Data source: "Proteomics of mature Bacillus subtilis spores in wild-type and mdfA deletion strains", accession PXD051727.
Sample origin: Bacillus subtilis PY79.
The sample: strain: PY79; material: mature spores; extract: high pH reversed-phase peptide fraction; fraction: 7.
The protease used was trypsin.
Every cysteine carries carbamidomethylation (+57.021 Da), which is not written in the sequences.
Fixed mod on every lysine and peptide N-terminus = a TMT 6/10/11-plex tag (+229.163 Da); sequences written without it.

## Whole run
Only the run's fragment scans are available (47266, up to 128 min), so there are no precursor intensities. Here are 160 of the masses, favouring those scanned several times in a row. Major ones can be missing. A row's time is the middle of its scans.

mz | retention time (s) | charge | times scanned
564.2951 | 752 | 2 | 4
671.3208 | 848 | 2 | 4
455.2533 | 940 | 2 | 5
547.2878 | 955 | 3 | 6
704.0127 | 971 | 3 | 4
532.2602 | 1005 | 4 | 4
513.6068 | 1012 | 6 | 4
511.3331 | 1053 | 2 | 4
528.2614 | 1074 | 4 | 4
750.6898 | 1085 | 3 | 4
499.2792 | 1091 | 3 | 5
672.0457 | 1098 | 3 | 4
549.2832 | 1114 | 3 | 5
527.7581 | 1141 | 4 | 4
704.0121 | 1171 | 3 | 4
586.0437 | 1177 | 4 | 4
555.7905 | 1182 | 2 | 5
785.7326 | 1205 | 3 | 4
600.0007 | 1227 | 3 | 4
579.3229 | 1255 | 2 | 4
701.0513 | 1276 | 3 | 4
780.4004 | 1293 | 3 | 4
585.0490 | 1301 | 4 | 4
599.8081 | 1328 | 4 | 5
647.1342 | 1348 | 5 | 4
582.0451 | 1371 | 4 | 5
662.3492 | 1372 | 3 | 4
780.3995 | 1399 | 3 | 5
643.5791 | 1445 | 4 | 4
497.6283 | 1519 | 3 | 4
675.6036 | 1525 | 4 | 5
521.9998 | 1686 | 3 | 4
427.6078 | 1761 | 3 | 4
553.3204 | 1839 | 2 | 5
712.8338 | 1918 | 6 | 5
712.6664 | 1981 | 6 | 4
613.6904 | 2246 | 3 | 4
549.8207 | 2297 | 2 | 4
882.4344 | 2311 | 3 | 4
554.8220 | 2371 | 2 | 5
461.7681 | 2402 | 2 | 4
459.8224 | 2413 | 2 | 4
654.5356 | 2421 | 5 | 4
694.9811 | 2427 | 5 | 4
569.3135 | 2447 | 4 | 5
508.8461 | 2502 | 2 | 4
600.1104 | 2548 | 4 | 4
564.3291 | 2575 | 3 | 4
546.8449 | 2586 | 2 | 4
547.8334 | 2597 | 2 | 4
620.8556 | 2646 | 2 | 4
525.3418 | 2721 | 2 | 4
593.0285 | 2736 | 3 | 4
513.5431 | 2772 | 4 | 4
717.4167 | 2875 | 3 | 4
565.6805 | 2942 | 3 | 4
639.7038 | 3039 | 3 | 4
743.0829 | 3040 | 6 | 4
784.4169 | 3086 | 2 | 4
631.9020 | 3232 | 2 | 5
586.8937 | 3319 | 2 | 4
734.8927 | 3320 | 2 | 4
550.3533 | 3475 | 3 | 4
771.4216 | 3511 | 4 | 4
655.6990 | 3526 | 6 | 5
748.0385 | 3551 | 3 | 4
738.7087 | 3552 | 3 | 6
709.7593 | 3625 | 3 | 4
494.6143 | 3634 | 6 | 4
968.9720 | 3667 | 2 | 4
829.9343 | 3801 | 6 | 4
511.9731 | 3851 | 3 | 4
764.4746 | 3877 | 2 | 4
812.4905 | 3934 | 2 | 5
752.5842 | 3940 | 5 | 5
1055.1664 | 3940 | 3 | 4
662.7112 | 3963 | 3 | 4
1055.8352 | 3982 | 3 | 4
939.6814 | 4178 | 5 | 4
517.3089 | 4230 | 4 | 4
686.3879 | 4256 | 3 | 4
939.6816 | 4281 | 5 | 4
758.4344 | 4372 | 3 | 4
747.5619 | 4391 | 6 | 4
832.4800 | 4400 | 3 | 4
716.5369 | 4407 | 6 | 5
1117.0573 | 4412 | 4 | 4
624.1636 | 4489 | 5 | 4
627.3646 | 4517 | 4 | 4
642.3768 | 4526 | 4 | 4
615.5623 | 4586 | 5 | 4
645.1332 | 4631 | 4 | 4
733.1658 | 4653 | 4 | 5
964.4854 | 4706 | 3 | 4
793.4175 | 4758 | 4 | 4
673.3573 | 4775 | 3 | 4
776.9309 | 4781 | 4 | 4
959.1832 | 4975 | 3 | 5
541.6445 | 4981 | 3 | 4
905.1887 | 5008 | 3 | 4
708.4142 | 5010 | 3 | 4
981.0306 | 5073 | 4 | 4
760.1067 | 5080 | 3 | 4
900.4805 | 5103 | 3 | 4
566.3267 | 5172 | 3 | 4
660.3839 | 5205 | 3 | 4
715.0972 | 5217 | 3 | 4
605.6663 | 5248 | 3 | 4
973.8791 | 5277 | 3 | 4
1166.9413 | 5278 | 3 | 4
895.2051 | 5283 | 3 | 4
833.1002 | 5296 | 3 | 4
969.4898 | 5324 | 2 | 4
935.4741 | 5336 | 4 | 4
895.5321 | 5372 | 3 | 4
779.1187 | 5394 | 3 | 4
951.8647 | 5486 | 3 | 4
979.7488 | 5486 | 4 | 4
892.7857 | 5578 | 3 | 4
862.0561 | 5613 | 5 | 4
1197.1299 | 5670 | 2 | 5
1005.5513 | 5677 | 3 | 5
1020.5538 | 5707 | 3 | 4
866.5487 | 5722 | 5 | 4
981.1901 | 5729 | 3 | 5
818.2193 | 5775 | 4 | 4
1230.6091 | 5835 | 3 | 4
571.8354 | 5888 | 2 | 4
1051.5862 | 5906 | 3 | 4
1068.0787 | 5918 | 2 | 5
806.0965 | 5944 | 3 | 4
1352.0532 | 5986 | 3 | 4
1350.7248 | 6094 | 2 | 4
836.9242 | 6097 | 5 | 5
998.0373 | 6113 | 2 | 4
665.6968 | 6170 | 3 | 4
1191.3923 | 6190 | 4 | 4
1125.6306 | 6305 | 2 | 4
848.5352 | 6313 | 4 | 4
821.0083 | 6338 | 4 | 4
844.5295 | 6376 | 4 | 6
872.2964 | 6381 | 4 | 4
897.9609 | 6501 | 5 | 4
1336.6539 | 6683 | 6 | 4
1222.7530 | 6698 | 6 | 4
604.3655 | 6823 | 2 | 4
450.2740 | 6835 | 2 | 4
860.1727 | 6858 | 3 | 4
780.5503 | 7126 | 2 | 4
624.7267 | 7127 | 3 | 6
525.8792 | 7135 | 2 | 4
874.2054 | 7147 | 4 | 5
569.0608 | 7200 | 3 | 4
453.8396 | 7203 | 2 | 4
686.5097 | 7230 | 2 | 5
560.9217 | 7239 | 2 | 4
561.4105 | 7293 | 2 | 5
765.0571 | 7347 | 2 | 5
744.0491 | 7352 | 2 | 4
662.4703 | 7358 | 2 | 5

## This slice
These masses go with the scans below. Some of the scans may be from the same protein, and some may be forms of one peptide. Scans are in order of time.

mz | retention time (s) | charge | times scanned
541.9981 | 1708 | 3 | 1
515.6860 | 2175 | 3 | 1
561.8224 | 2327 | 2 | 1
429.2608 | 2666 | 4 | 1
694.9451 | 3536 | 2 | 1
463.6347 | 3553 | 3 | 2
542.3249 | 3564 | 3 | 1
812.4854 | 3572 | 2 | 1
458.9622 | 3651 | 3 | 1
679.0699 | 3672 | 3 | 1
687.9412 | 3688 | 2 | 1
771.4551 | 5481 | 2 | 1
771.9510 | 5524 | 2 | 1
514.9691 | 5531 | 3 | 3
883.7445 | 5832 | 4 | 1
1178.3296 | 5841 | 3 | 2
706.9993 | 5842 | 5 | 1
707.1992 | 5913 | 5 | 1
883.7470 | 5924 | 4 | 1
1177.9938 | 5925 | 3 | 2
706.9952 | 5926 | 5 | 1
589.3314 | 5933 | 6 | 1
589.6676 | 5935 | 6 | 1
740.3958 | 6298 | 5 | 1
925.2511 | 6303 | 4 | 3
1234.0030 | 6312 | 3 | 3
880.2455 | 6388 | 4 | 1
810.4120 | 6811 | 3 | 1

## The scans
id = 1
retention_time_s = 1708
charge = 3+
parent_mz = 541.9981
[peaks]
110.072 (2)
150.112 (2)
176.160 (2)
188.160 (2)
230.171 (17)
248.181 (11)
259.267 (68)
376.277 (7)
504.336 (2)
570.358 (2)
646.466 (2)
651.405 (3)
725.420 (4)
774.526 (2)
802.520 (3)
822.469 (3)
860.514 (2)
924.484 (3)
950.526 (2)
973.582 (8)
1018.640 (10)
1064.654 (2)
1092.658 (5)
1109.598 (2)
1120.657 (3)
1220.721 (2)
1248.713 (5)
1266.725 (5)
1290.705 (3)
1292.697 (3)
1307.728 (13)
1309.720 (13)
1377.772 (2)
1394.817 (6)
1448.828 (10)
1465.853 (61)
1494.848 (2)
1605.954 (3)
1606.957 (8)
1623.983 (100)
Peak assignments: 376.277 -> y1+; 504.336 -> y2+; 651.405 -> y3+; 822.469 -> y5+; 950.526 -> y6+; 802.520 -> b3+; 973.582 -> b5+; 1120.657 -> b6+; 1248.713 -> b7+; 646.466 -> a2+; 774.526 -> a3+; 1092.658 -> a6+; 1220.721 -> a7+; 1623.983 -> precursor+; 230.171 -> cleaved tag
Ranked matches:
#1 SKQGNFQK 90%

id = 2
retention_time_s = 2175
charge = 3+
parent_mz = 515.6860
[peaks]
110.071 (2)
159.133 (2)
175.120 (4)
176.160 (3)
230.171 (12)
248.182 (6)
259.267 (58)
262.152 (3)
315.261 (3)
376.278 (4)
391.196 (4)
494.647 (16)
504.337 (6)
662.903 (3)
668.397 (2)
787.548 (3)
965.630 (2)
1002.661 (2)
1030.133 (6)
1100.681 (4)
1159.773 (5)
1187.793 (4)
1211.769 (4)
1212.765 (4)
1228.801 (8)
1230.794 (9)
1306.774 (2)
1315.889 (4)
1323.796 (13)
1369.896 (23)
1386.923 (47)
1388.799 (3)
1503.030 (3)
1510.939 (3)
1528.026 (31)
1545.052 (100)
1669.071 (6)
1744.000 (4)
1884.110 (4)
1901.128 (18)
Peak assignments: 376.278 -> y1+; 1159.773 -> y6+; 1545.052 -> precursor+; 230.171 -> cleaved tag
Ranked matches:
#1 RAELLKK 60%
#2 another sequence or form 40%

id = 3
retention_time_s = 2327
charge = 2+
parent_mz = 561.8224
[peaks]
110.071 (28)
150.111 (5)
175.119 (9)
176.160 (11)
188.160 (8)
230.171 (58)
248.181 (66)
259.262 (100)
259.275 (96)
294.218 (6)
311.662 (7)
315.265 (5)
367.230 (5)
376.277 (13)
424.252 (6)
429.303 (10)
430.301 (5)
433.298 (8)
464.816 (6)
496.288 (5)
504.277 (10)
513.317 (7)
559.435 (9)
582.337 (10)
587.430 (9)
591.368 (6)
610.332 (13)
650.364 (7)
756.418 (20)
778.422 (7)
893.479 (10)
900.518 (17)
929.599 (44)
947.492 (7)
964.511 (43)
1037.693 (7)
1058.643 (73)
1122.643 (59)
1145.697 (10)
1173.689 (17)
Peak assignments: 175.119 -> y1+; 513.317 -> y5+; 756.418 -> y7+; 367.230 -> b1+; 424.252 -> b2+; 610.332 -> b3+; 778.422 -> b5+; 496.288 -> y5-NH3+; 582.337 -> a3+; 1122.643 -> precursor+; 110.071 -> immonium H; 230.171 -> cleaved tag
Ranked matches:
#1 HGWPAIGR 90%

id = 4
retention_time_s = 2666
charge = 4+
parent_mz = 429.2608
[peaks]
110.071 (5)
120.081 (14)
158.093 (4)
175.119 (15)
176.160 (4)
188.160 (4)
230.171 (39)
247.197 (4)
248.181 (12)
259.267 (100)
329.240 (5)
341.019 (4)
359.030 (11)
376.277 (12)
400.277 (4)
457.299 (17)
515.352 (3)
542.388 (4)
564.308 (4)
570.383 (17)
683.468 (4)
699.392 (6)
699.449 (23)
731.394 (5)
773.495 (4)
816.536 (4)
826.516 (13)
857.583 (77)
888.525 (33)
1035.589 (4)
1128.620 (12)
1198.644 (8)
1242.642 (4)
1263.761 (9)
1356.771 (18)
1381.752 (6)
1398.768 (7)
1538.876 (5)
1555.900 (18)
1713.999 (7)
Peak assignments: 376.277 -> y1+; 826.516 -> y4+; 564.308 -> y7++; 773.495 -> b3+; 888.525 -> b4+; 1035.589 -> b5+; 515.352 -> y2-NH3+; 120.081 -> immonium F; 230.171 -> cleaved tag
Ranked matches:
#1 KGEDFFRK 90%

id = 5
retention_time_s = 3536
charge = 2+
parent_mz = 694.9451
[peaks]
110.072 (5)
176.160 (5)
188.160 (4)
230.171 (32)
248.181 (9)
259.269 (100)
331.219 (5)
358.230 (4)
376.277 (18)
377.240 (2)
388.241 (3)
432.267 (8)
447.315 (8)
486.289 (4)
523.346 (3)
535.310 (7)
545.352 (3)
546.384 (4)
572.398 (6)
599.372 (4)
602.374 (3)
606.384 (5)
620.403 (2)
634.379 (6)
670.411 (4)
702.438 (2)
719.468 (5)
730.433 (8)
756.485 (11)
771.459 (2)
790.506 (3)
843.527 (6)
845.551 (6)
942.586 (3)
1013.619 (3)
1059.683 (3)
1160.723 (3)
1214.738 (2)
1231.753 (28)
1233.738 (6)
Peak assignments: 376.277 -> y1+; 447.315 -> y2+; 546.384 -> y3+; 331.219 -> b1+; 432.267 -> b2+; 545.352 -> b3+; 602.374 -> b4+; 730.433 -> b5+; 942.586 -> b7+; 1013.619 -> b8+; 702.438 -> a5+; 230.171 -> cleaved tag
Ranked matches:
#1 TTIGQLVAK 99%

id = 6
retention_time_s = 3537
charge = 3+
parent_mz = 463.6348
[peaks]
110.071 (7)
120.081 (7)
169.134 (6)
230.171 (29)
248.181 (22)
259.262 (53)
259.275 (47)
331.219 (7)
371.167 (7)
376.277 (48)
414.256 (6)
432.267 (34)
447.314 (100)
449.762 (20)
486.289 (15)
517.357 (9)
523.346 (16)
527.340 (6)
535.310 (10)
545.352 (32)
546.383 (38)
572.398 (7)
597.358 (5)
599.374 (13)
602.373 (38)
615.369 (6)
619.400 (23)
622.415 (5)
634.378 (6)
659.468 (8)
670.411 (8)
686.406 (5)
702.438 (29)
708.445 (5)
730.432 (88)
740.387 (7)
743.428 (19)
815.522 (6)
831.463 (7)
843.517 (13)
The same neutral mass as scan 5, in a different charge state and at about the same time. Shared peaks include scan 5's b1+, b2+, b3+, b4+, b5+, y1+, y2+ and y3+.
Peak assignments: 376.277 -> y1+; 447.314 -> y2+; 546.383 -> y3+; 659.468 -> y4+; 331.219 -> b1+; 432.267 -> b2+; 545.352 -> b3+; 602.373 -> b4+; 730.432 -> b5+; 843.517 -> b6+; 414.256 -> b2-H2O+; 527.340 -> b3-H2O+; 517.357 -> a3+; 702.438 -> a5+; 815.522 -> a6+; 230.171 -> cleaved tag
Ranked matches:
#1 TTIGQLVAK 99%

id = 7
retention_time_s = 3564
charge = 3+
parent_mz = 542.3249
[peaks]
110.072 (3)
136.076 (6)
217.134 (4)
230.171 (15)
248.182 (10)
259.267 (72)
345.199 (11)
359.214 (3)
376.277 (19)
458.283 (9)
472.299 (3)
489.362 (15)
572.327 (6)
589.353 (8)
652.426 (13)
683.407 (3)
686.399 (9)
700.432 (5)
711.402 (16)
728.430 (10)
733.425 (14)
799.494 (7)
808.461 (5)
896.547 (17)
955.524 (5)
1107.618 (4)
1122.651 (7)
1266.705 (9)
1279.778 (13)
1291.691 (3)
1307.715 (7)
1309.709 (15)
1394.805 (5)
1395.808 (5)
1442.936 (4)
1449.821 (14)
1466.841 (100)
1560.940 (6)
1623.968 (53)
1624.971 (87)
Peak assignments: 376.277 -> y1+; 489.362 -> y2+; 652.426 -> y3+; 799.494 -> y4+; 896.547 -> y5+; 1279.778 -> y8+; 345.199 -> b1+; 458.283 -> b2+; 572.327 -> b3+; 728.430 -> b4+; 711.402 -> b4-NH3+; 808.461 -> b5-NH3+; 955.524 -> b6-NH3+; 700.432 -> a4+; 1623.968 -> precursor+; 136.076 -> immonium Y; 230.171 -> cleaved tag; 1624.971 -> precursor+ iso1
Ranked matches:
#1 DLNRPFYLK selected as M+1 99%

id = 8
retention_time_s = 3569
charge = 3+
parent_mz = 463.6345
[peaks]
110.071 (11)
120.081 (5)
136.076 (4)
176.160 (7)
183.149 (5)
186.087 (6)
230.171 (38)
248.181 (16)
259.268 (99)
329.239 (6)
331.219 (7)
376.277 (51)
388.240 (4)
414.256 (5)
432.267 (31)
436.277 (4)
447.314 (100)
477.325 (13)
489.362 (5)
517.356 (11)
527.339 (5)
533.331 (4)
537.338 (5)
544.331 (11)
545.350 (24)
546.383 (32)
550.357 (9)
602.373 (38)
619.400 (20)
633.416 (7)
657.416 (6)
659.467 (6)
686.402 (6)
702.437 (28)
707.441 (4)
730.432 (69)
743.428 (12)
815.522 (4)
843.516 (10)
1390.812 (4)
The same precursor as scan 6. The peaks in common include that scan's b3+, b4+, b5+, b6+, y1+, y2+, y3+ and y4+.
Peak assignments: 376.277 -> y1+; 447.314 -> y2+; 546.383 -> y3+; 659.467 -> y4+; 331.219 -> b1+; 432.267 -> b2+; 545.350 -> b3+; 602.373 -> b4+; 730.432 -> b5+; 843.516 -> b6+; 414.256 -> b2-H2O+; 527.339 -> b3-H2O+; 517.356 -> a3+; 702.437 -> a5+; 815.522 -> a6+; 186.087 -> int. GQ; 230.171 -> cleaved tag
Ranked matches:
#1 TTIGQLVAK 99%

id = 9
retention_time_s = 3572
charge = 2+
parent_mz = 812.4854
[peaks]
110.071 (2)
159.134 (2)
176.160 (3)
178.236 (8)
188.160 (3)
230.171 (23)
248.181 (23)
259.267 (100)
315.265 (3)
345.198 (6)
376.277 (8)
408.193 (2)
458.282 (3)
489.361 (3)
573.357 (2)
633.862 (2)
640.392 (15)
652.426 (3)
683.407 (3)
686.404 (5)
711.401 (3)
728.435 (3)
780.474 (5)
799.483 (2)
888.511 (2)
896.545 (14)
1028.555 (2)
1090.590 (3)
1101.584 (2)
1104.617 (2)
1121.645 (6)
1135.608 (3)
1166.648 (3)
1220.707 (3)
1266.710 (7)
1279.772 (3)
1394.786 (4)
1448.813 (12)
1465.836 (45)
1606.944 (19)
Peak assignments: 376.277 -> y1+; 489.361 -> y2+; 652.426 -> y3+; 896.545 -> y5+; 1279.772 -> y8+; 640.392 -> y8++; 345.198 -> b1+; 458.282 -> b2+; 1135.608 -> b7+; 711.401 -> b4-NH3+; 230.171 -> cleaved tag
Ranked matches:
#1 DLNRPFYLK 99%

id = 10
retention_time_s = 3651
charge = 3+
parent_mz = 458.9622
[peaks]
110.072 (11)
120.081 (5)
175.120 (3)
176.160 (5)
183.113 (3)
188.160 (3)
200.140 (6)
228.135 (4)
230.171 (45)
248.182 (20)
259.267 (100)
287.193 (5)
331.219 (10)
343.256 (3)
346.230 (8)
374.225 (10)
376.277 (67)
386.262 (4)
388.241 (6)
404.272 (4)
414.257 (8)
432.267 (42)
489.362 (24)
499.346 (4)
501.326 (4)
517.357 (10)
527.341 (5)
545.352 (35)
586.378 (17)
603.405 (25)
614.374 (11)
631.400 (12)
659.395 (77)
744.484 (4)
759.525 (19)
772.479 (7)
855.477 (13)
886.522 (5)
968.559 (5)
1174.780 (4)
Peak assignments: 376.277 -> y1+; 489.362 -> y2+; 603.405 -> y3+; 331.219 -> b1+; 432.267 -> b2+; 545.352 -> b3+; 659.395 -> b4+; 772.479 -> b5+; 886.522 -> b6+; 586.378 -> y3-NH3+; 414.257 -> b2-H2O+; 527.341 -> b3-H2O+; 404.272 -> a2+; 517.357 -> a3+; 631.400 -> a4+; 744.484 -> a5+; 200.140 -> int. LN-CO; 228.135 -> int. LN; 230.171 -> cleaved tag
Ranked matches:
#1 TTLNINIK 99%

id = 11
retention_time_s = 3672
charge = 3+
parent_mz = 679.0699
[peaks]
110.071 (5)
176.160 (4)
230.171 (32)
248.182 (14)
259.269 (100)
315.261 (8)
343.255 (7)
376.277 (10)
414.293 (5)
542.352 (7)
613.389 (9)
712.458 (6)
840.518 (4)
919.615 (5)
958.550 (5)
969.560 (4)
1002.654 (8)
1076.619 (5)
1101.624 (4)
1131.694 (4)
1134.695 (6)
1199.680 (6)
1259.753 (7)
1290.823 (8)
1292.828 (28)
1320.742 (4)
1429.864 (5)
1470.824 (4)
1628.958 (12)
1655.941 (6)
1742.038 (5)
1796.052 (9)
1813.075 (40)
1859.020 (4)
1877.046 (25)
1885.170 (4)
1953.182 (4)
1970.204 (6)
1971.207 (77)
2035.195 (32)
Peak assignments: 376.277 -> y1+; 919.615 -> y3+; 343.255 -> b1+; 414.293 -> b2+; 542.352 -> b3+; 613.389 -> b4+; 712.458 -> b5+; 840.518 -> b6+; 969.560 -> b7+; 1002.654 -> y4-CH4SO+; 1131.694 -> y5-CH4SO+; 1259.753 -> y6-CH4SO+; 1429.864 -> y8-CH4SO+; 1628.958 -> y10-CH4SO+; 315.261 -> a1+; 2035.195 -> precursor+; 230.171 -> cleaved tag
Ranked matches:
#1 IAQAVQEM[Oxidation]WKK 45%
#2 LAQAVQEM[Oxidation]WKK 45%

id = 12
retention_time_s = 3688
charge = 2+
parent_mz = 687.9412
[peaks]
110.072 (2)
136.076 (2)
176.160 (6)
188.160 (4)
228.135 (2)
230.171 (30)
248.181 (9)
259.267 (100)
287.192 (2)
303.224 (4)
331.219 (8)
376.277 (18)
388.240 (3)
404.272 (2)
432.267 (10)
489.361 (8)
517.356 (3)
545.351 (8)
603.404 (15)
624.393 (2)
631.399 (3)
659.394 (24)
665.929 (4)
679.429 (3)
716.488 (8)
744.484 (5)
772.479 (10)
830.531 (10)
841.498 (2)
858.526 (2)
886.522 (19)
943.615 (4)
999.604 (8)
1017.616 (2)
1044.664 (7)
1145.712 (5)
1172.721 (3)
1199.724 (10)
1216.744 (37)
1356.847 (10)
Same neutral mass as scan 10, in a different charge state. Shared peaks include that scan's b2+, b3+, b4+, b5+, b6+, y1+, y2+ and y3+.
Peak assignments: 376.277 -> y1+; 489.361 -> y2+; 603.404 -> y3+; 716.488 -> y4+; 830.531 -> y5+; 943.615 -> y6+; 1044.664 -> y7+; 331.219 -> b1+; 432.267 -> b2+; 545.351 -> b3+; 659.394 -> b4+; 772.479 -> b5+; 886.522 -> b6+; 999.604 -> b7+; 303.224 -> a1+; 404.272 -> a2+; 517.356 -> a3+; 631.399 -> a4+; 744.484 -> a5+; 858.526 -> a6+; 679.429 -> precursor-NH3++; 228.135 -> int. LN; 230.171 -> cleaved tag
Ranked matches:
#1 TTLNINIK 99%

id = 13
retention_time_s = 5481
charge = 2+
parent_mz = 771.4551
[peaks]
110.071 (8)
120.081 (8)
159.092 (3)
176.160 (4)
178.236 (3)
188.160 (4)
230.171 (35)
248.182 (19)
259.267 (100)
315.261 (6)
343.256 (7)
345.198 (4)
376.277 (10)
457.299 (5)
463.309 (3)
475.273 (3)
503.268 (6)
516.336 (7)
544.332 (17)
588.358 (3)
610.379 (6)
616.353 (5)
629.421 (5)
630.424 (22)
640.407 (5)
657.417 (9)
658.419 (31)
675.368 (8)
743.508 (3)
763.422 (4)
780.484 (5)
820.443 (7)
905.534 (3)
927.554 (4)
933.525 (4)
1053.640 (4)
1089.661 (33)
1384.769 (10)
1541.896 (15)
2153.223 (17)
Peak assignments: 376.277 -> y1+; 463.309 -> y2+; 610.379 -> y3+; 780.484 -> y5+; 927.554 -> y6+; 120.081 -> immonium F; 230.171 -> cleaved tag
Ranked matches:
#1 NGTLFGIFSK 90%

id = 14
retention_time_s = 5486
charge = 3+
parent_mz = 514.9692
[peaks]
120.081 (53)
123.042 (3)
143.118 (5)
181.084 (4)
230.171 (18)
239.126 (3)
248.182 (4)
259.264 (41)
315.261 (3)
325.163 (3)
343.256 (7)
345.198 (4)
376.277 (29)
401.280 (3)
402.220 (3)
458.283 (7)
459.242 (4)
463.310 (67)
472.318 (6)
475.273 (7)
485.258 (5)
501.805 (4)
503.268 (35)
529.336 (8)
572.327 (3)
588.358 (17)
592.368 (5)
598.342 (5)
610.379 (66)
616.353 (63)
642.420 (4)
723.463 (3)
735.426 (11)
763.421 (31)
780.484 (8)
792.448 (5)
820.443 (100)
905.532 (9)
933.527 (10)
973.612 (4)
Relative to scan 13, this peptide measures about 0.99 Da heavier. The peaks in common include scan 13's y1+, y2+, y3+ and y5+.
Peak assignments: 376.277 -> y1+; 463.310 -> y2+; 610.379 -> y3+; 723.463 -> y4+; 780.484 -> y5+; 345.198 -> b1+; 402.220 -> b2+; 503.268 -> b3+; 616.353 -> b4+; 763.421 -> b5+; 820.443 -> b6+; 933.527 -> b7+; 592.368 -> y3-H2O+; 485.258 -> b3-H2O+; 598.342 -> b4-H2O+; 475.273 -> a3+; 588.358 -> a4+; 735.426 -> a5+; 792.448 -> a6+; 905.532 -> a7+; 120.081 -> immonium F; 230.171 -> cleaved tag
Ranked matches:
#1 N[Deamidated]GTLFGIFSK 99%

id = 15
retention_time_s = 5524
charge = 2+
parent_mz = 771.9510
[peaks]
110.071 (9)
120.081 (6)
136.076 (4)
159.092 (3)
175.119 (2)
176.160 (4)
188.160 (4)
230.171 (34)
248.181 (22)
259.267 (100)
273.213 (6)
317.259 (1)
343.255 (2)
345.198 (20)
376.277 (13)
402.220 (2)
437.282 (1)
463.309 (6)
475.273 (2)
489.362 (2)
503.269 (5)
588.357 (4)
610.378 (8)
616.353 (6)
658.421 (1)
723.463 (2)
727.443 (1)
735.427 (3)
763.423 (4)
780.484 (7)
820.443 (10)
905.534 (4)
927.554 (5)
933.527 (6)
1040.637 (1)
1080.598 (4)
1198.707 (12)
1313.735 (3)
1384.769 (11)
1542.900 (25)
The same neutral mass as scan 14, at another charge. Shared peaks include scan 14's b5+, b6+, b7+, y1+, y2+, y3+, y4+ and y5+.
Peak assignments: 376.277 -> y1+; 463.309 -> y2+; 610.378 -> y3+; 723.463 -> y4+; 780.484 -> y5+; 927.554 -> y6+; 1040.637 -> y7+; 1198.707 -> y9+; 345.198 -> b1+; 402.220 -> b2+; 503.269 -> b3+; 616.353 -> b4+; 763.423 -> b5+; 820.443 -> b6+; 933.527 -> b7+; 1080.598 -> b8+; 475.273 -> a3+; 588.357 -> a4+; 735.427 -> a5+; 905.534 -> a7+; 1542.900 -> precursor+; 120.081 -> immonium F; 230.171 -> cleaved tag
Ranked matches:
#1 N[Deamidated]GTLFGIFSK 99%

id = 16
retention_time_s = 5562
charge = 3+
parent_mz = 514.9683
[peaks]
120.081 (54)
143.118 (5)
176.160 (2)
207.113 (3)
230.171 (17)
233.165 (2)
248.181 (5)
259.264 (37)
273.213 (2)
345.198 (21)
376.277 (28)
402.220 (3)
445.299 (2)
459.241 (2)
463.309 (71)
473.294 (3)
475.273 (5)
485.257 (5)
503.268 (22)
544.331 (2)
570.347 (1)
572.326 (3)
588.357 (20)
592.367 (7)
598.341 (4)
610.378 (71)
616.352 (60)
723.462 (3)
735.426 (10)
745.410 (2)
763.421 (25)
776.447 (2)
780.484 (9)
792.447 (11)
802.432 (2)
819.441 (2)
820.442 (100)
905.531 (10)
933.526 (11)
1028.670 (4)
The same precursor as scan 14. The peaks in common include scan 14's b5+, b6+, b7+, y1+, y2+, y3+, y4+ and y5+.
Peak assignments: 376.277 -> y1+; 463.309 -> y2+; 610.378 -> y3+; 723.462 -> y4+; 780.484 -> y5+; 345.198 -> b1+; 402.220 -> b2+; 503.268 -> b3+; 616.352 -> b4+; 763.421 -> b5+; 820.442 -> b6+; 933.526 -> b7+; 445.299 -> y2-H2O+; 592.367 -> y3-H2O+; 485.257 -> b3-H2O+; 598.341 -> b4-H2O+; 745.410 -> b5-H2O+; 802.432 -> b6-H2O+; 475.273 -> a3+; 588.357 -> a4+; 735.426 -> a5+; 792.447 -> a6+; 905.531 -> a7+; 120.081 -> immonium F; 230.171 -> cleaved tag
Ranked matches:
#1 N[Deamidated]GTLFGIFSK 99%

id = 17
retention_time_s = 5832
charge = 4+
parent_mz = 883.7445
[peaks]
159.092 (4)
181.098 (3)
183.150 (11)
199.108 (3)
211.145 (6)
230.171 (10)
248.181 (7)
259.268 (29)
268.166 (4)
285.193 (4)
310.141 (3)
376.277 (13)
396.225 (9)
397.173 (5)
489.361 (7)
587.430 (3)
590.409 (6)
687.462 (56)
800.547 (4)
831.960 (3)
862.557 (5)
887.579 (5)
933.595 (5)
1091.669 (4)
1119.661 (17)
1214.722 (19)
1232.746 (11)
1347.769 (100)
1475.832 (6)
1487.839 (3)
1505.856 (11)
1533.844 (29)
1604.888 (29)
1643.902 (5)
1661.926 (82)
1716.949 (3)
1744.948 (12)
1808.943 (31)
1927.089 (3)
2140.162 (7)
Peak assignments: 376.277 -> y1+; 489.361 -> y2+; 590.409 -> y3+; 687.462 -> y4+; 800.547 -> y5+; 887.579 -> y6+; 1214.722 -> y9+; 1927.089 -> y16+; 587.430 -> b1+; 862.557 -> b3+; 933.595 -> b4+; 1119.661 -> b6+; 1232.746 -> b7+; 1347.769 -> b8+; 1533.844 -> b9+; 1604.888 -> b10+; 1808.943 -> b12+; 1643.902 -> b11-H2O+; 1744.948 -> b12-CH4SO+; 2140.162 -> b16-CH4SO+; 1091.669 -> a6+; 1505.856 -> a9+; 181.098 -> int. PT-H2O; 183.150 -> int. PL-CO; 199.108 -> int. PT; 211.145 -> int. PL; 268.166 -> int. PLG; 396.225 -> int. PLGQ; 159.092 -> immonium W; 230.171 -> cleaved tag
Ranked matches:
#1 KFQAGELDWAGM[Oxidation]PLGQLPTESLPTLK selected as M+1 98%

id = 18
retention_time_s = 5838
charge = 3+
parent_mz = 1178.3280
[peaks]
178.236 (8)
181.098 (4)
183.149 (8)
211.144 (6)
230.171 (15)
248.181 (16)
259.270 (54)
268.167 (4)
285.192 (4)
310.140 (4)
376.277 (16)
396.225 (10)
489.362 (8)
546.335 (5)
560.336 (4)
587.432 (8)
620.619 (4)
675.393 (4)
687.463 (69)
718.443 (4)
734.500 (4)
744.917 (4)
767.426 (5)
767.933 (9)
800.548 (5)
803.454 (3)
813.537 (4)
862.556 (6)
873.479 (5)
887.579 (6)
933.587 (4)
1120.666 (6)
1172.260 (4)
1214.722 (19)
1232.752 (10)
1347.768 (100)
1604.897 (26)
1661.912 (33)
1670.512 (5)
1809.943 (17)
Peak assignments: 376.277 -> y1+; 489.362 -> y2+; 687.463 -> y4+; 800.548 -> y5+; 887.579 -> y6+; 1214.722 -> y9+; 587.432 -> b1+; 734.500 -> b2+; 862.556 -> b3+; 933.587 -> b4+; 560.336 -> b6++; 1232.752 -> b7+; 1347.768 -> b8+; 767.426 -> b9++; 1604.897 -> b10+; 1661.912 -> b11+; 183.149 -> int. PL-CO; 211.144 -> int. PL; 268.167 -> int. PLG; 396.225 -> int. PLGQ; 230.171 -> cleaved tag; 767.933 -> b9++ iso1
Ranked matches:
#1 KFQAGELDWAGM[Oxidation]PLGQLPTESLPTLK selected as M+2 95%

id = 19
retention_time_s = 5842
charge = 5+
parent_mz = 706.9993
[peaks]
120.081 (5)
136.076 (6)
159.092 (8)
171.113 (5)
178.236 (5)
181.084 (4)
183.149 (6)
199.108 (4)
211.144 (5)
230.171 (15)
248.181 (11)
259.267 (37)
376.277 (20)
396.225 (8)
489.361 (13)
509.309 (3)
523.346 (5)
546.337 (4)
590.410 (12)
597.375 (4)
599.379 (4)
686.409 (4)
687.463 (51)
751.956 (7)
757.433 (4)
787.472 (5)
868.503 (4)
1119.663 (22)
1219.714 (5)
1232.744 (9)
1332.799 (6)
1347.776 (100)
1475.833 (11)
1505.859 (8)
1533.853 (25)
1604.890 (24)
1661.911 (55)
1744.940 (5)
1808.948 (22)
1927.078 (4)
Peak assignments: 376.277 -> y1+; 489.361 -> y2+; 590.410 -> y3+; 687.463 -> y4+; 1927.078 -> y16+; 1119.663 -> b6+; 1232.744 -> b7+; 1347.776 -> b8+; 1533.853 -> b9+; 1604.890 -> b10+; 1661.911 -> b11+; 1808.948 -> b12+; 1744.940 -> b12-CH4SO+; 1505.859 -> a9+; 171.113 -> int. LG; 183.149 -> int. PL-CO; 199.108 -> int. PT; 211.144 -> int. PL; 396.225 -> int. PLGQ; 509.309 -> int. PLGQL; 120.081 -> immonium F; 159.092 -> immonium W; 230.171 -> cleaved tag
Ranked matches:
#1 KFQAGELDWAGM[Oxidation]PLGQLPTESLPTLK 90%

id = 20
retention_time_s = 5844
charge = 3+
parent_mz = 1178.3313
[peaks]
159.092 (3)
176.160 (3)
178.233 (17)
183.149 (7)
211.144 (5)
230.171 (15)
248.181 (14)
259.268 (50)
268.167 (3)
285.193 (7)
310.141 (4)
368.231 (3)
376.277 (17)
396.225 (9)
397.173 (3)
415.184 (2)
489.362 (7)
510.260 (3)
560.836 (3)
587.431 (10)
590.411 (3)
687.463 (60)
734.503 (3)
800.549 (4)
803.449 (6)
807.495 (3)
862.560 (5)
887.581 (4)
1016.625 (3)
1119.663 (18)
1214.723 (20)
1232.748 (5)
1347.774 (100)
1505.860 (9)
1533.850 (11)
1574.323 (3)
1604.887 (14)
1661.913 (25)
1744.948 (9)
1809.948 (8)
Peak assignments: 376.277 -> y1+; 489.362 -> y2+; 590.411 -> y3+; 687.463 -> y4+; 800.549 -> y5+; 887.581 -> y6+; 1016.625 -> y7+; 1214.723 -> y9+; 587.431 -> b1+; 734.503 -> b2+; 862.560 -> b3+; 1119.663 -> b6+; 1232.748 -> b7+; 1347.774 -> b8+; 1533.850 -> b9+; 1604.887 -> b10+; 1661.913 -> b11+; 1744.948 -> b12-CH4SO+; 1505.860 -> a9+; 183.149 -> int. PL-CO; 211.144 -> int. PL; 268.167 -> int. PLG; 396.225 -> int. PLGQ; 415.184 -> int. GELD; 159.092 -> immonium W; 230.171 -> cleaved tag
Ranked matches:
#1 KFQAGELDWAGM[Oxidation]PLGQLPTESLPTLK selected as M+2 95%

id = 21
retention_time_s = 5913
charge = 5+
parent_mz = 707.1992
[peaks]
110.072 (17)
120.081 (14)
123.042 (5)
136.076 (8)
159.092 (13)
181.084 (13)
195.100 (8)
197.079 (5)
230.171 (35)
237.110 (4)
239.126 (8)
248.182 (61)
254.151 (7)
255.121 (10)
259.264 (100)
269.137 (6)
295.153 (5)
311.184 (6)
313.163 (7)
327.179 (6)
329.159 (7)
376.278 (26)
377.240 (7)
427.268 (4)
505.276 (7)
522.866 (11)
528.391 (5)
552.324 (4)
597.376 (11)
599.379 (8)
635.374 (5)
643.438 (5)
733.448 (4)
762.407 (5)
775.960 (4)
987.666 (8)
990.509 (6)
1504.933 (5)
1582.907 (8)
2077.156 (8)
Peak assignments: 376.278 -> y1+; 522.866 -> y5++; 377.240 -> b1+; 762.407 -> b5+; 990.509 -> b7+; 120.081 -> immonium F; 159.092 -> immonium W; 230.171 -> cleaved tag
Ranked matches:
#1 FQAGELDWAGM[Oxidation]PLGQLPTESLPTLKK selected as M+1 45%
#2 FQAGELDW[Oxidation]AGMPLGQLPTESLPTLKK selected as M+1 10%
#3 another sequence or form 45%

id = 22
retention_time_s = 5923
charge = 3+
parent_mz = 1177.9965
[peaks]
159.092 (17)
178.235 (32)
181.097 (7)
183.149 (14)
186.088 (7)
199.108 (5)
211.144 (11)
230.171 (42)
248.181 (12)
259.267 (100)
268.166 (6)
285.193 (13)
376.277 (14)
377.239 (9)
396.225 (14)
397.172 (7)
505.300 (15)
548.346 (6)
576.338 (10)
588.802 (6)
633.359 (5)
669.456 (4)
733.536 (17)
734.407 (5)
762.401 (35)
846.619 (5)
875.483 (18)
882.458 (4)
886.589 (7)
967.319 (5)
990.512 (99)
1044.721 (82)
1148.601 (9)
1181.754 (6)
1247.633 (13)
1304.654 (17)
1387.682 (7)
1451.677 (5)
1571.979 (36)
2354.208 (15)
Peak assignments: 376.277 -> y1+; 733.536 -> y2+; 846.619 -> y3+; 1044.721 -> y5+; 1571.979 -> y10+; 377.239 -> b1+; 505.300 -> b2+; 576.338 -> b3+; 633.359 -> b4+; 762.401 -> b5+; 875.483 -> b6+; 990.512 -> b7+; 1247.633 -> b9+; 1304.654 -> b10+; 1451.677 -> b11+; 1387.682 -> b11-CH4SO+; 548.346 -> a3+; 734.407 -> a5+; 181.097 -> int. PT-H2O; 183.149 -> int. PL-CO; 186.088 -> int. GQ; 199.108 -> int. PT; 211.144 -> int. PL; 268.166 -> int. PLG; 396.225 -> int. PLGQ; 669.456 -> int. PTLK; 159.092 -> immonium W; 230.171 -> cleaved tag
Ranked matches:
#1 FQAGELDWAGM[Oxidation]PLGQLPTESLPTLKK selected as M+1 98%

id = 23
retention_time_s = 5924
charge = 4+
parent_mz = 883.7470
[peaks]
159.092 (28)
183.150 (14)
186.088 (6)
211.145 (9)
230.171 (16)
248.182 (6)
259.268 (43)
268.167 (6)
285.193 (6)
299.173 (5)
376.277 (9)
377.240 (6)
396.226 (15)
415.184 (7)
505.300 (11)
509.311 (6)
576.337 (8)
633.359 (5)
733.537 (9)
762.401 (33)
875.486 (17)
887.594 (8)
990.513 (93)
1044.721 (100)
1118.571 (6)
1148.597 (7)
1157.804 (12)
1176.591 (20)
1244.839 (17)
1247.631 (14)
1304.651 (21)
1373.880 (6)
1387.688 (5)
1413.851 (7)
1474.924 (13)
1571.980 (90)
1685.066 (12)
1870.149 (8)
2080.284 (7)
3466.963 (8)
Peak assignments: 376.277 -> y1+; 733.537 -> y2+; 1044.721 -> y5+; 1157.804 -> y6+; 1244.839 -> y7+; 1373.880 -> y8+; 1474.924 -> y9+; 1571.980 -> y10+; 1685.066 -> y11+; 1870.149 -> y13+; 2080.284 -> y15+; 377.240 -> b1+; 505.300 -> b2+; 576.337 -> b3+; 633.359 -> b4+; 762.401 -> b5+; 875.486 -> b6+; 990.513 -> b7+; 1176.591 -> b8+; 1247.631 -> b9+; 1304.651 -> b10+; 1387.688 -> b11-CH4SO+; 1148.597 -> a8+; 183.150 -> int. PL-CO; 186.088 -> int. GQ; 211.145 -> int. PL; 268.167 -> int. PLG; 299.173 -> int. LGQ; 396.226 -> int. PLGQ; 415.184 -> int. GELD; 509.311 -> int. PLGQL; 159.092 -> immonium W; 230.171 -> cleaved tag
Ranked matches:
#1 FQAGELDWAGM[Oxidation]PLGQLPTESLPTLKK selected as M+1 98%

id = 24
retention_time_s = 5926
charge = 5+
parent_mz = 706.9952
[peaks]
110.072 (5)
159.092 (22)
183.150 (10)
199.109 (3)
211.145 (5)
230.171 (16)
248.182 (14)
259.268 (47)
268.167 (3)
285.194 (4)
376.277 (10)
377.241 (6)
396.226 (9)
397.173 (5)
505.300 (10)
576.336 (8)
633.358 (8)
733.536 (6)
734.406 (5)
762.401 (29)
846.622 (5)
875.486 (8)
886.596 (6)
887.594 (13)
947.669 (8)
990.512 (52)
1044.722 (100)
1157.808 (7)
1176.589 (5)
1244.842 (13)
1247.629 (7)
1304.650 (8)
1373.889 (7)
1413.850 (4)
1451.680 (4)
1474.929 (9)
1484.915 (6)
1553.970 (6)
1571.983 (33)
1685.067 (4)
Peak assignments: 376.277 -> y1+; 733.536 -> y2+; 846.622 -> y3+; 947.669 -> y4+; 1044.722 -> y5+; 1157.808 -> y6+; 1244.842 -> y7+; 1373.889 -> y8+; 1474.929 -> y9+; 1571.983 -> y10+; 1685.067 -> y11+; 377.241 -> b1+; 505.300 -> b2+; 576.336 -> b3+; 633.358 -> b4+; 762.401 -> b5+; 875.486 -> b6+; 990.512 -> b7+; 1176.589 -> b8+; 1247.629 -> b9+; 1304.650 -> b10+; 1451.680 -> b11+; 1553.970 -> y10-H2O+; 734.406 -> a5+; 183.150 -> int. PL-CO; 199.109 -> int. PT; 211.145 -> int. PL; 268.167 -> int. PLG; 396.226 -> int. PLGQ; 159.092 -> immonium W; 230.171 -> cleaved tag
Ranked matches:
#1 FQAGELDWAGM[Oxidation]PLGQLPTESLPTLKK 99%

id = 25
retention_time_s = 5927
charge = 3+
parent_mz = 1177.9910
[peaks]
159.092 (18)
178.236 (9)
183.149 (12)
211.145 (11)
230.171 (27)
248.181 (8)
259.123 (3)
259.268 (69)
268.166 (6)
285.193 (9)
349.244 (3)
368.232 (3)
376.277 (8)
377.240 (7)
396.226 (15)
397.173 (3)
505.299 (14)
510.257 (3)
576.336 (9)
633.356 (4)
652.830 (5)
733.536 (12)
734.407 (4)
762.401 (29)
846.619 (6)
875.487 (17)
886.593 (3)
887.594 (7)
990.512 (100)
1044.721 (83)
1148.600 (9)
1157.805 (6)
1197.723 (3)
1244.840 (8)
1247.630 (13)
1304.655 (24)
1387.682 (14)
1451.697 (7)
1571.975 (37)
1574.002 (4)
Peak assignments: 376.277 -> y1+; 733.536 -> y2+; 846.619 -> y3+; 1044.721 -> y5+; 1157.805 -> y6+; 1244.840 -> y7+; 1571.975 -> y10+; 377.240 -> b1+; 505.299 -> b2+; 576.336 -> b3+; 633.356 -> b4+; 762.401 -> b5+; 875.487 -> b6+; 990.512 -> b7+; 1247.630 -> b9+; 1304.655 -> b10+; 1451.697 -> b11+; 1387.682 -> b11-CH4SO+; 349.244 -> a1+; 734.407 -> a5+; 183.149 -> int. PL-CO; 211.145 -> int. PL; 268.166 -> int. PLG; 396.226 -> int. PLGQ; 159.092 -> immonium W; 230.171 -> cleaved tag
Ranked matches:
#1 FQAGELDWAGM[Oxidation]PLGQLPTESLPTLKK selected as M+1 98%

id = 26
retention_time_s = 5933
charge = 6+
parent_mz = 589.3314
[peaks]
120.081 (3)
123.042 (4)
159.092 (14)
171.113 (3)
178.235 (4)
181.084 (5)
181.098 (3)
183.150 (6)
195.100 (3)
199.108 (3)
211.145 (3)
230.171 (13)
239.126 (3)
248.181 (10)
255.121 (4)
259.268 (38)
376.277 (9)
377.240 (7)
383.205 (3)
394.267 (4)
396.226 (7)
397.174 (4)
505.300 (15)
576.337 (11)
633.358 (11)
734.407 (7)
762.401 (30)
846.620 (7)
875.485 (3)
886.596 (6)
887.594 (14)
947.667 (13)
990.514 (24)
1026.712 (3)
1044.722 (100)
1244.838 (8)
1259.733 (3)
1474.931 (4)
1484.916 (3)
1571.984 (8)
The same neutral mass as scan 24, in a different charge state and at about the same time. Shared peaks include that scan's b7+, y1+, y3+, y4+, y5+, y7+, y9+ and y10+.
Peak assignments: 376.277 -> y1+; 846.620 -> y3+; 947.667 -> y4+; 1044.722 -> y5+; 1244.838 -> y7+; 1474.931 -> y9+; 1571.984 -> y10+; 377.240 -> b1+; 505.300 -> b2+; 576.337 -> b3+; 633.358 -> b4+; 762.401 -> b5+; 875.485 -> b6+; 990.514 -> b7+; 1026.712 -> y5-H2O+; 734.407 -> a5+; 171.113 -> int. LG; 181.098 -> int. PT-H2O; 183.150 -> int. PL-CO; 199.108 -> int. PT; 211.145 -> int. PL; 396.226 -> int. PLGQ; 120.081 -> immonium F; 159.092 -> immonium W; 230.171 -> cleaved tag
Ranked matches:
#1 FQAGELDWAGM[Oxidation]PLGQLPTESLPTLKK 99%

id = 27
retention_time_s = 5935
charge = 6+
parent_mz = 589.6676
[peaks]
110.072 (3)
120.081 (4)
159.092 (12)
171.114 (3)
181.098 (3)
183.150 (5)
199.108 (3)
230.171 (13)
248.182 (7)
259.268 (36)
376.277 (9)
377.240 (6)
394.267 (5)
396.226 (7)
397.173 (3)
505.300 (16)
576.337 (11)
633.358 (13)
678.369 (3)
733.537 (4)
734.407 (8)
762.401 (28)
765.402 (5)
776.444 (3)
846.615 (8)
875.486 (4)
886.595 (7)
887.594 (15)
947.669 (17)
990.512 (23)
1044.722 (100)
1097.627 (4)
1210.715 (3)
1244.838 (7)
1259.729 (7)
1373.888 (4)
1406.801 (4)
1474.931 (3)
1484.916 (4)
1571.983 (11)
Peak assignments: 376.277 -> y1+; 733.537 -> y2+; 846.615 -> y3+; 947.669 -> y4+; 1044.722 -> y5+; 1244.838 -> y7+; 1373.888 -> y8+; 1474.931 -> y9+; 1571.983 -> y10+; 377.240 -> b1+; 505.300 -> b2+; 576.337 -> b3+; 633.358 -> b4+; 762.401 -> b5+; 875.486 -> b6+; 990.512 -> b7+; 734.407 -> a5+; 171.114 -> int. LG; 181.098 -> int. PT-H2O; 199.108 -> int. PT; 396.226 -> int. PLGQ; 120.081 -> immonium F; 159.092 -> immonium W; 230.171 -> cleaved tag
Ranked matches:
#1 FQAGELDWAGM[Oxidation]PLGQLPTESLPTLKK selected as M+2 80%
#2 FQAGELDW[Oxidation]AGMPLGQLPTESLPTLKK selected as M+2 15%

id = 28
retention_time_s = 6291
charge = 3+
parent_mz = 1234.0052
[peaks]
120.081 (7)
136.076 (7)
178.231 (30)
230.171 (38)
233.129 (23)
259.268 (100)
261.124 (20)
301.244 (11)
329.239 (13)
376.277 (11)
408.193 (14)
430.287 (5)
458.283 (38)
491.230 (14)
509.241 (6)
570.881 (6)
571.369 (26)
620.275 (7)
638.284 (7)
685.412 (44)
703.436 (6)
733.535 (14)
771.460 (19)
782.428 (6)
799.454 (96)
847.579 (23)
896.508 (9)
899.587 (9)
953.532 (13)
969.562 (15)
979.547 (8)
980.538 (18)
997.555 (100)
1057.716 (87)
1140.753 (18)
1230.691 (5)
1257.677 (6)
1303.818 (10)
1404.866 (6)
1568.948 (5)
Peak assignments: 376.277 -> y1+; 733.535 -> y2+; 847.579 -> y3+; 1057.716 -> y5+; 329.239 -> b1+; 458.283 -> b2+; 571.369 -> b3+; 685.412 -> b4+; 799.454 -> b5+; 896.508 -> b6+; 997.555 -> b7+; 1257.677 -> b9+; 1140.753 -> y6-CH4SO+; 1303.818 -> y7-CH4SO+; 1404.866 -> y8-CH4SO+; 782.428 -> b5-NH3+; 979.547 -> b7-H2O+; 980.538 -> b7-NH3+; 301.244 -> a1+; 430.287 -> a2+; 771.460 -> a5+; 969.562 -> a7+; 233.129 -> int. PY-CO; 261.124 -> int. PY; 408.193 -> int. PYF; 509.241 -> int. TPYF; 638.284 -> int. PYFTE; 120.081 -> immonium F; 136.076 -> immonium Y; 230.171 -> cleaved tag
Ranked matches:
#1 VELNNPTPYFTELTAFYTYM[Oxidation]PINKK selected as M+2 98%

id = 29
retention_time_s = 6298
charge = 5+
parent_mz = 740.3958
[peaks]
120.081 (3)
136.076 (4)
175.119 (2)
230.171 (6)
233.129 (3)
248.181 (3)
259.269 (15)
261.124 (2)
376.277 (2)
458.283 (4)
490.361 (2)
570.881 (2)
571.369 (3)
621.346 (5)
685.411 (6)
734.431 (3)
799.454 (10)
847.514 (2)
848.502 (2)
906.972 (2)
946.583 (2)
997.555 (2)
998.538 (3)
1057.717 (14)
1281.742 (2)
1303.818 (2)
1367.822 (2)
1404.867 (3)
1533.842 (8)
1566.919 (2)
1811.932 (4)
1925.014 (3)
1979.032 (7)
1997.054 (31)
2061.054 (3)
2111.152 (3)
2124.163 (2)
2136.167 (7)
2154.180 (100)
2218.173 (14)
Peak assignments: 376.277 -> y1+; 1057.717 -> y5+; 1367.822 -> y7+; 458.283 -> b2+; 571.369 -> b3+; 685.411 -> b4+; 799.454 -> b5+; 997.555 -> b7+; 1303.818 -> y7-CH4SO+; 1404.867 -> y8-CH4SO+; 120.081 -> immonium F; 136.076 -> immonium Y; 230.171 -> cleaved tag
Ranked matches:
#1 VELNNPTPYFTELTAFYTYM[Oxidation]PINKK 90%

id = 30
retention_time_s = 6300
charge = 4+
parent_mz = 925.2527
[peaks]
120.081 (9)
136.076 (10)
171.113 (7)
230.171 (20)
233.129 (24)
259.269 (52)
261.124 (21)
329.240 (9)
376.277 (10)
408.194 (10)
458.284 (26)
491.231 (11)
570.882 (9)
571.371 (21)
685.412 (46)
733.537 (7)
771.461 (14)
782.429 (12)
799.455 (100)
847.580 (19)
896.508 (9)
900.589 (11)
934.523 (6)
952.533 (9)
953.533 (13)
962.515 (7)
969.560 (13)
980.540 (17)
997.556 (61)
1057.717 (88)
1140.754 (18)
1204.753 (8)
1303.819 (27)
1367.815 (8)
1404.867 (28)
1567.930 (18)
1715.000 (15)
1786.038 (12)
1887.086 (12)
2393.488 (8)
The same neutral mass as scan 29, at another charge and at about the same time. Shared peaks include that scan's b2+, b3+, b4+, b5+, b7+, y1+, y5+ and y7+.
Peak assignments: 376.277 -> y1+; 733.537 -> y2+; 847.580 -> y3+; 1057.717 -> y5+; 1204.753 -> y6+; 1367.815 -> y7+; 329.240 -> b1+; 458.284 -> b2+; 571.371 -> b3+; 685.412 -> b4+; 799.455 -> b5+; 896.508 -> b6+; 997.556 -> b7+; 1140.754 -> y6-CH4SO+; 1303.819 -> y7-CH4SO+; 1404.867 -> y8-CH4SO+; 1567.930 -> y9-CH4SO+; 1715.000 -> y10-CH4SO+; 1786.038 -> y11-CH4SO+; 1887.086 -> y12-CH4SO+; 782.429 -> b5-NH3+; 771.461 -> a5+; 969.560 -> a7+; 233.129 -> int. PY-CO; 261.124 -> int. PY; 408.194 -> int. PYF; 120.081 -> immonium F; 136.076 -> immonium Y; 230.171 -> cleaved tag
Ranked matches:
#1 VELNNPTPYFTELTAFYTYM[Oxidation]PINKK 99%

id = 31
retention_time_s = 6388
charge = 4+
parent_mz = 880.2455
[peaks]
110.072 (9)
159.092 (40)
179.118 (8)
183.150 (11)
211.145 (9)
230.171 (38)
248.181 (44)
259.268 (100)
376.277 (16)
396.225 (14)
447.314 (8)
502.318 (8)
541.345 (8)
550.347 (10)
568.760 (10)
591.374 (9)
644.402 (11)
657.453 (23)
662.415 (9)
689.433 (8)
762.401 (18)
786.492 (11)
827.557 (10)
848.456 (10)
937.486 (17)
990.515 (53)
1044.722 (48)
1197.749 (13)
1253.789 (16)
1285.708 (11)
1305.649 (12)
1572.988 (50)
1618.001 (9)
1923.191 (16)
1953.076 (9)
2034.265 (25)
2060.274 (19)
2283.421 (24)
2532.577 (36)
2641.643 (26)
Peak assignments: 376.277 -> y1+; 1044.722 -> y5+; 786.492 -> y10++; 762.401 -> b5+; 990.515 -> b7+; 396.225 -> int. PLGQ; 159.092 -> immonium W; 230.171 -> cleaved tag
Ranked matches:
#1 FQAGELDWAGMPLGQLPTESLPTLKK selected as M+3 55%
#2 another sequence or form 45%

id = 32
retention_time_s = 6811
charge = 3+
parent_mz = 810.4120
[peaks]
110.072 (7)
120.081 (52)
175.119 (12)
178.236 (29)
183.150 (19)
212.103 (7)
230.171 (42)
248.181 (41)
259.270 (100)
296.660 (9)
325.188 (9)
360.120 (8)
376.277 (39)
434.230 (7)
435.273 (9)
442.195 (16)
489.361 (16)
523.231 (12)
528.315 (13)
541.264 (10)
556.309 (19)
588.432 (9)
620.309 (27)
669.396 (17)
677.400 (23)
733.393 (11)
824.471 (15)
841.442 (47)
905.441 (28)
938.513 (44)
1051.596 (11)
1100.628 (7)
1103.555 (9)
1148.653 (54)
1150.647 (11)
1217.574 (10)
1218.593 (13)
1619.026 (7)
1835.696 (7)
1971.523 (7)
Peak assignments: 175.119 -> y1+; 435.273 -> y3+; 677.400 -> y5+; 824.471 -> y6+; 938.513 -> y7+; 1051.596 -> y8+; 1148.653 -> y9+; 434.230 -> b2+; 620.309 -> b3+; 733.393 -> b4+; 905.441 -> b6+; 556.309 -> b3-CH4SO+; 669.396 -> b4-CH4SO+; 841.442 -> b6-CH4SO+; 325.188 -> int. PIN; 120.081 -> immonium F; 230.171 -> cleaved tag
Ranked matches:
#1 M[Oxidation]GWLGDFNDPINFLELFR 99%

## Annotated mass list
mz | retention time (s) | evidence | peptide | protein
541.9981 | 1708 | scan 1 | SKQGNFQK | yveA
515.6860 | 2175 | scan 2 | RAELLKK (uncertain) | oppA, if the peptide is right
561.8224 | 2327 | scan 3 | HGWPAIGR | yveA
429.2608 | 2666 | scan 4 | KGEDFFRK | aroK
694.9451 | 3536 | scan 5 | TTIGQLVAK | aroK
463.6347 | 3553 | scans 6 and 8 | TTIGQLVAK | aroK
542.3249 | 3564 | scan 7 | DLNRPFYLK selected as M+1 | yveA
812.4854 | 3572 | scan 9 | DLNRPFYLK | yveA
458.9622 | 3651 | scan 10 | TTLNINIK | oppA
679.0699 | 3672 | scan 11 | IAQAVQEM[Oxidation]WKK (I or L uncertain) | oppA
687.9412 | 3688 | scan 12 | TTLNINIK | oppA
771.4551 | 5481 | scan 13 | NGTLFGIFSK | yveA
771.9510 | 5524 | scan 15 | N[Deamidated]GTLFGIFSK | yveA
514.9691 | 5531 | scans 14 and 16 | N[Deamidated]GTLFGIFSK | yveA
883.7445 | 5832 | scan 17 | KFQAGELDWAGM[Oxidation]PLGQLPTESLPTLK selected as M+1 | oppA
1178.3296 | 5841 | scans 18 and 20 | KFQAGELDWAGM[Oxidation]PLGQLPTESLPTLK selected as M+2 | oppA
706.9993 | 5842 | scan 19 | KFQAGELDWAGM[Oxidation]PLGQLPTESLPTLK | oppA
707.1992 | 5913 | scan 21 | FQAGELDWAGM[Oxidation]PLGQLPTESLPTLKK selected as M+1 (only a guess) | oppA, if the peptide is right
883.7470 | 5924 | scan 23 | FQAGELDWAGM[Oxidation]PLGQLPTESLPTLKK selected as M+1 | oppA
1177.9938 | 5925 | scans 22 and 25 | FQAGELDWAGM[Oxidation]PLGQLPTESLPTLKK selected as M+1 | oppA
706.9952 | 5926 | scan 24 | FQAGELDWAGM[Oxidation]PLGQLPTESLPTLKK | oppA
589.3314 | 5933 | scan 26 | FQAGELDWAGM[Oxidation]PLGQLPTESLPTLKK | oppA
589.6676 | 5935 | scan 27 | FQAGELDWAGM[Oxidation]PLGQLPTESLPTLKK selected as M+2 (site uncertain) | oppA
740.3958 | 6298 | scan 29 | VELNNPTPYFTELTAFYTYM[Oxidation]PINKK | a variant or close relative of oppA
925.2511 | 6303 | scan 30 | VELNNPTPYFTELTAFYTYM[Oxidation]PINKK | a variant or close relative of oppA
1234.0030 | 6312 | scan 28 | VELNNPTPYFTELTAFYTYM[Oxidation]PINKK selected as M+2 | a variant or close relative of oppA
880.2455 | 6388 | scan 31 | FQAGELDWAGMPLGQLPTESLPTLKK selected as M+3 (uncertain) | oppA, if the peptide is right
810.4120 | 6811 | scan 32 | M[Oxidation]GWLGDFNDPINFLELFR | oppA

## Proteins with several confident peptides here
- Scans 1, 3, 7, 9, 13, 14, 15 and 16: 4 peptides of Aspartate-proton symporter (yveA, O07002). These scans cover residues 2-9, 265-272, 323-332 and 392-400 of its 520 residues.
- Scans 4, 5, 6 and 8: 2 peptides of Shikimate kinase (aroK, P37944). These scans cover residues 25-33 and 61-68 of its 186 residues.
- Scans 10, 11, 12, 17, 18, 19, 20, 22, 23, 24, 25, 26, 27, 28, 29, 30 and 32: 6 peptides of Oligopeptide-binding protein OppA (oppA, P24141) or of its close relatives. Scans 2, 21 and 31 may belong here too.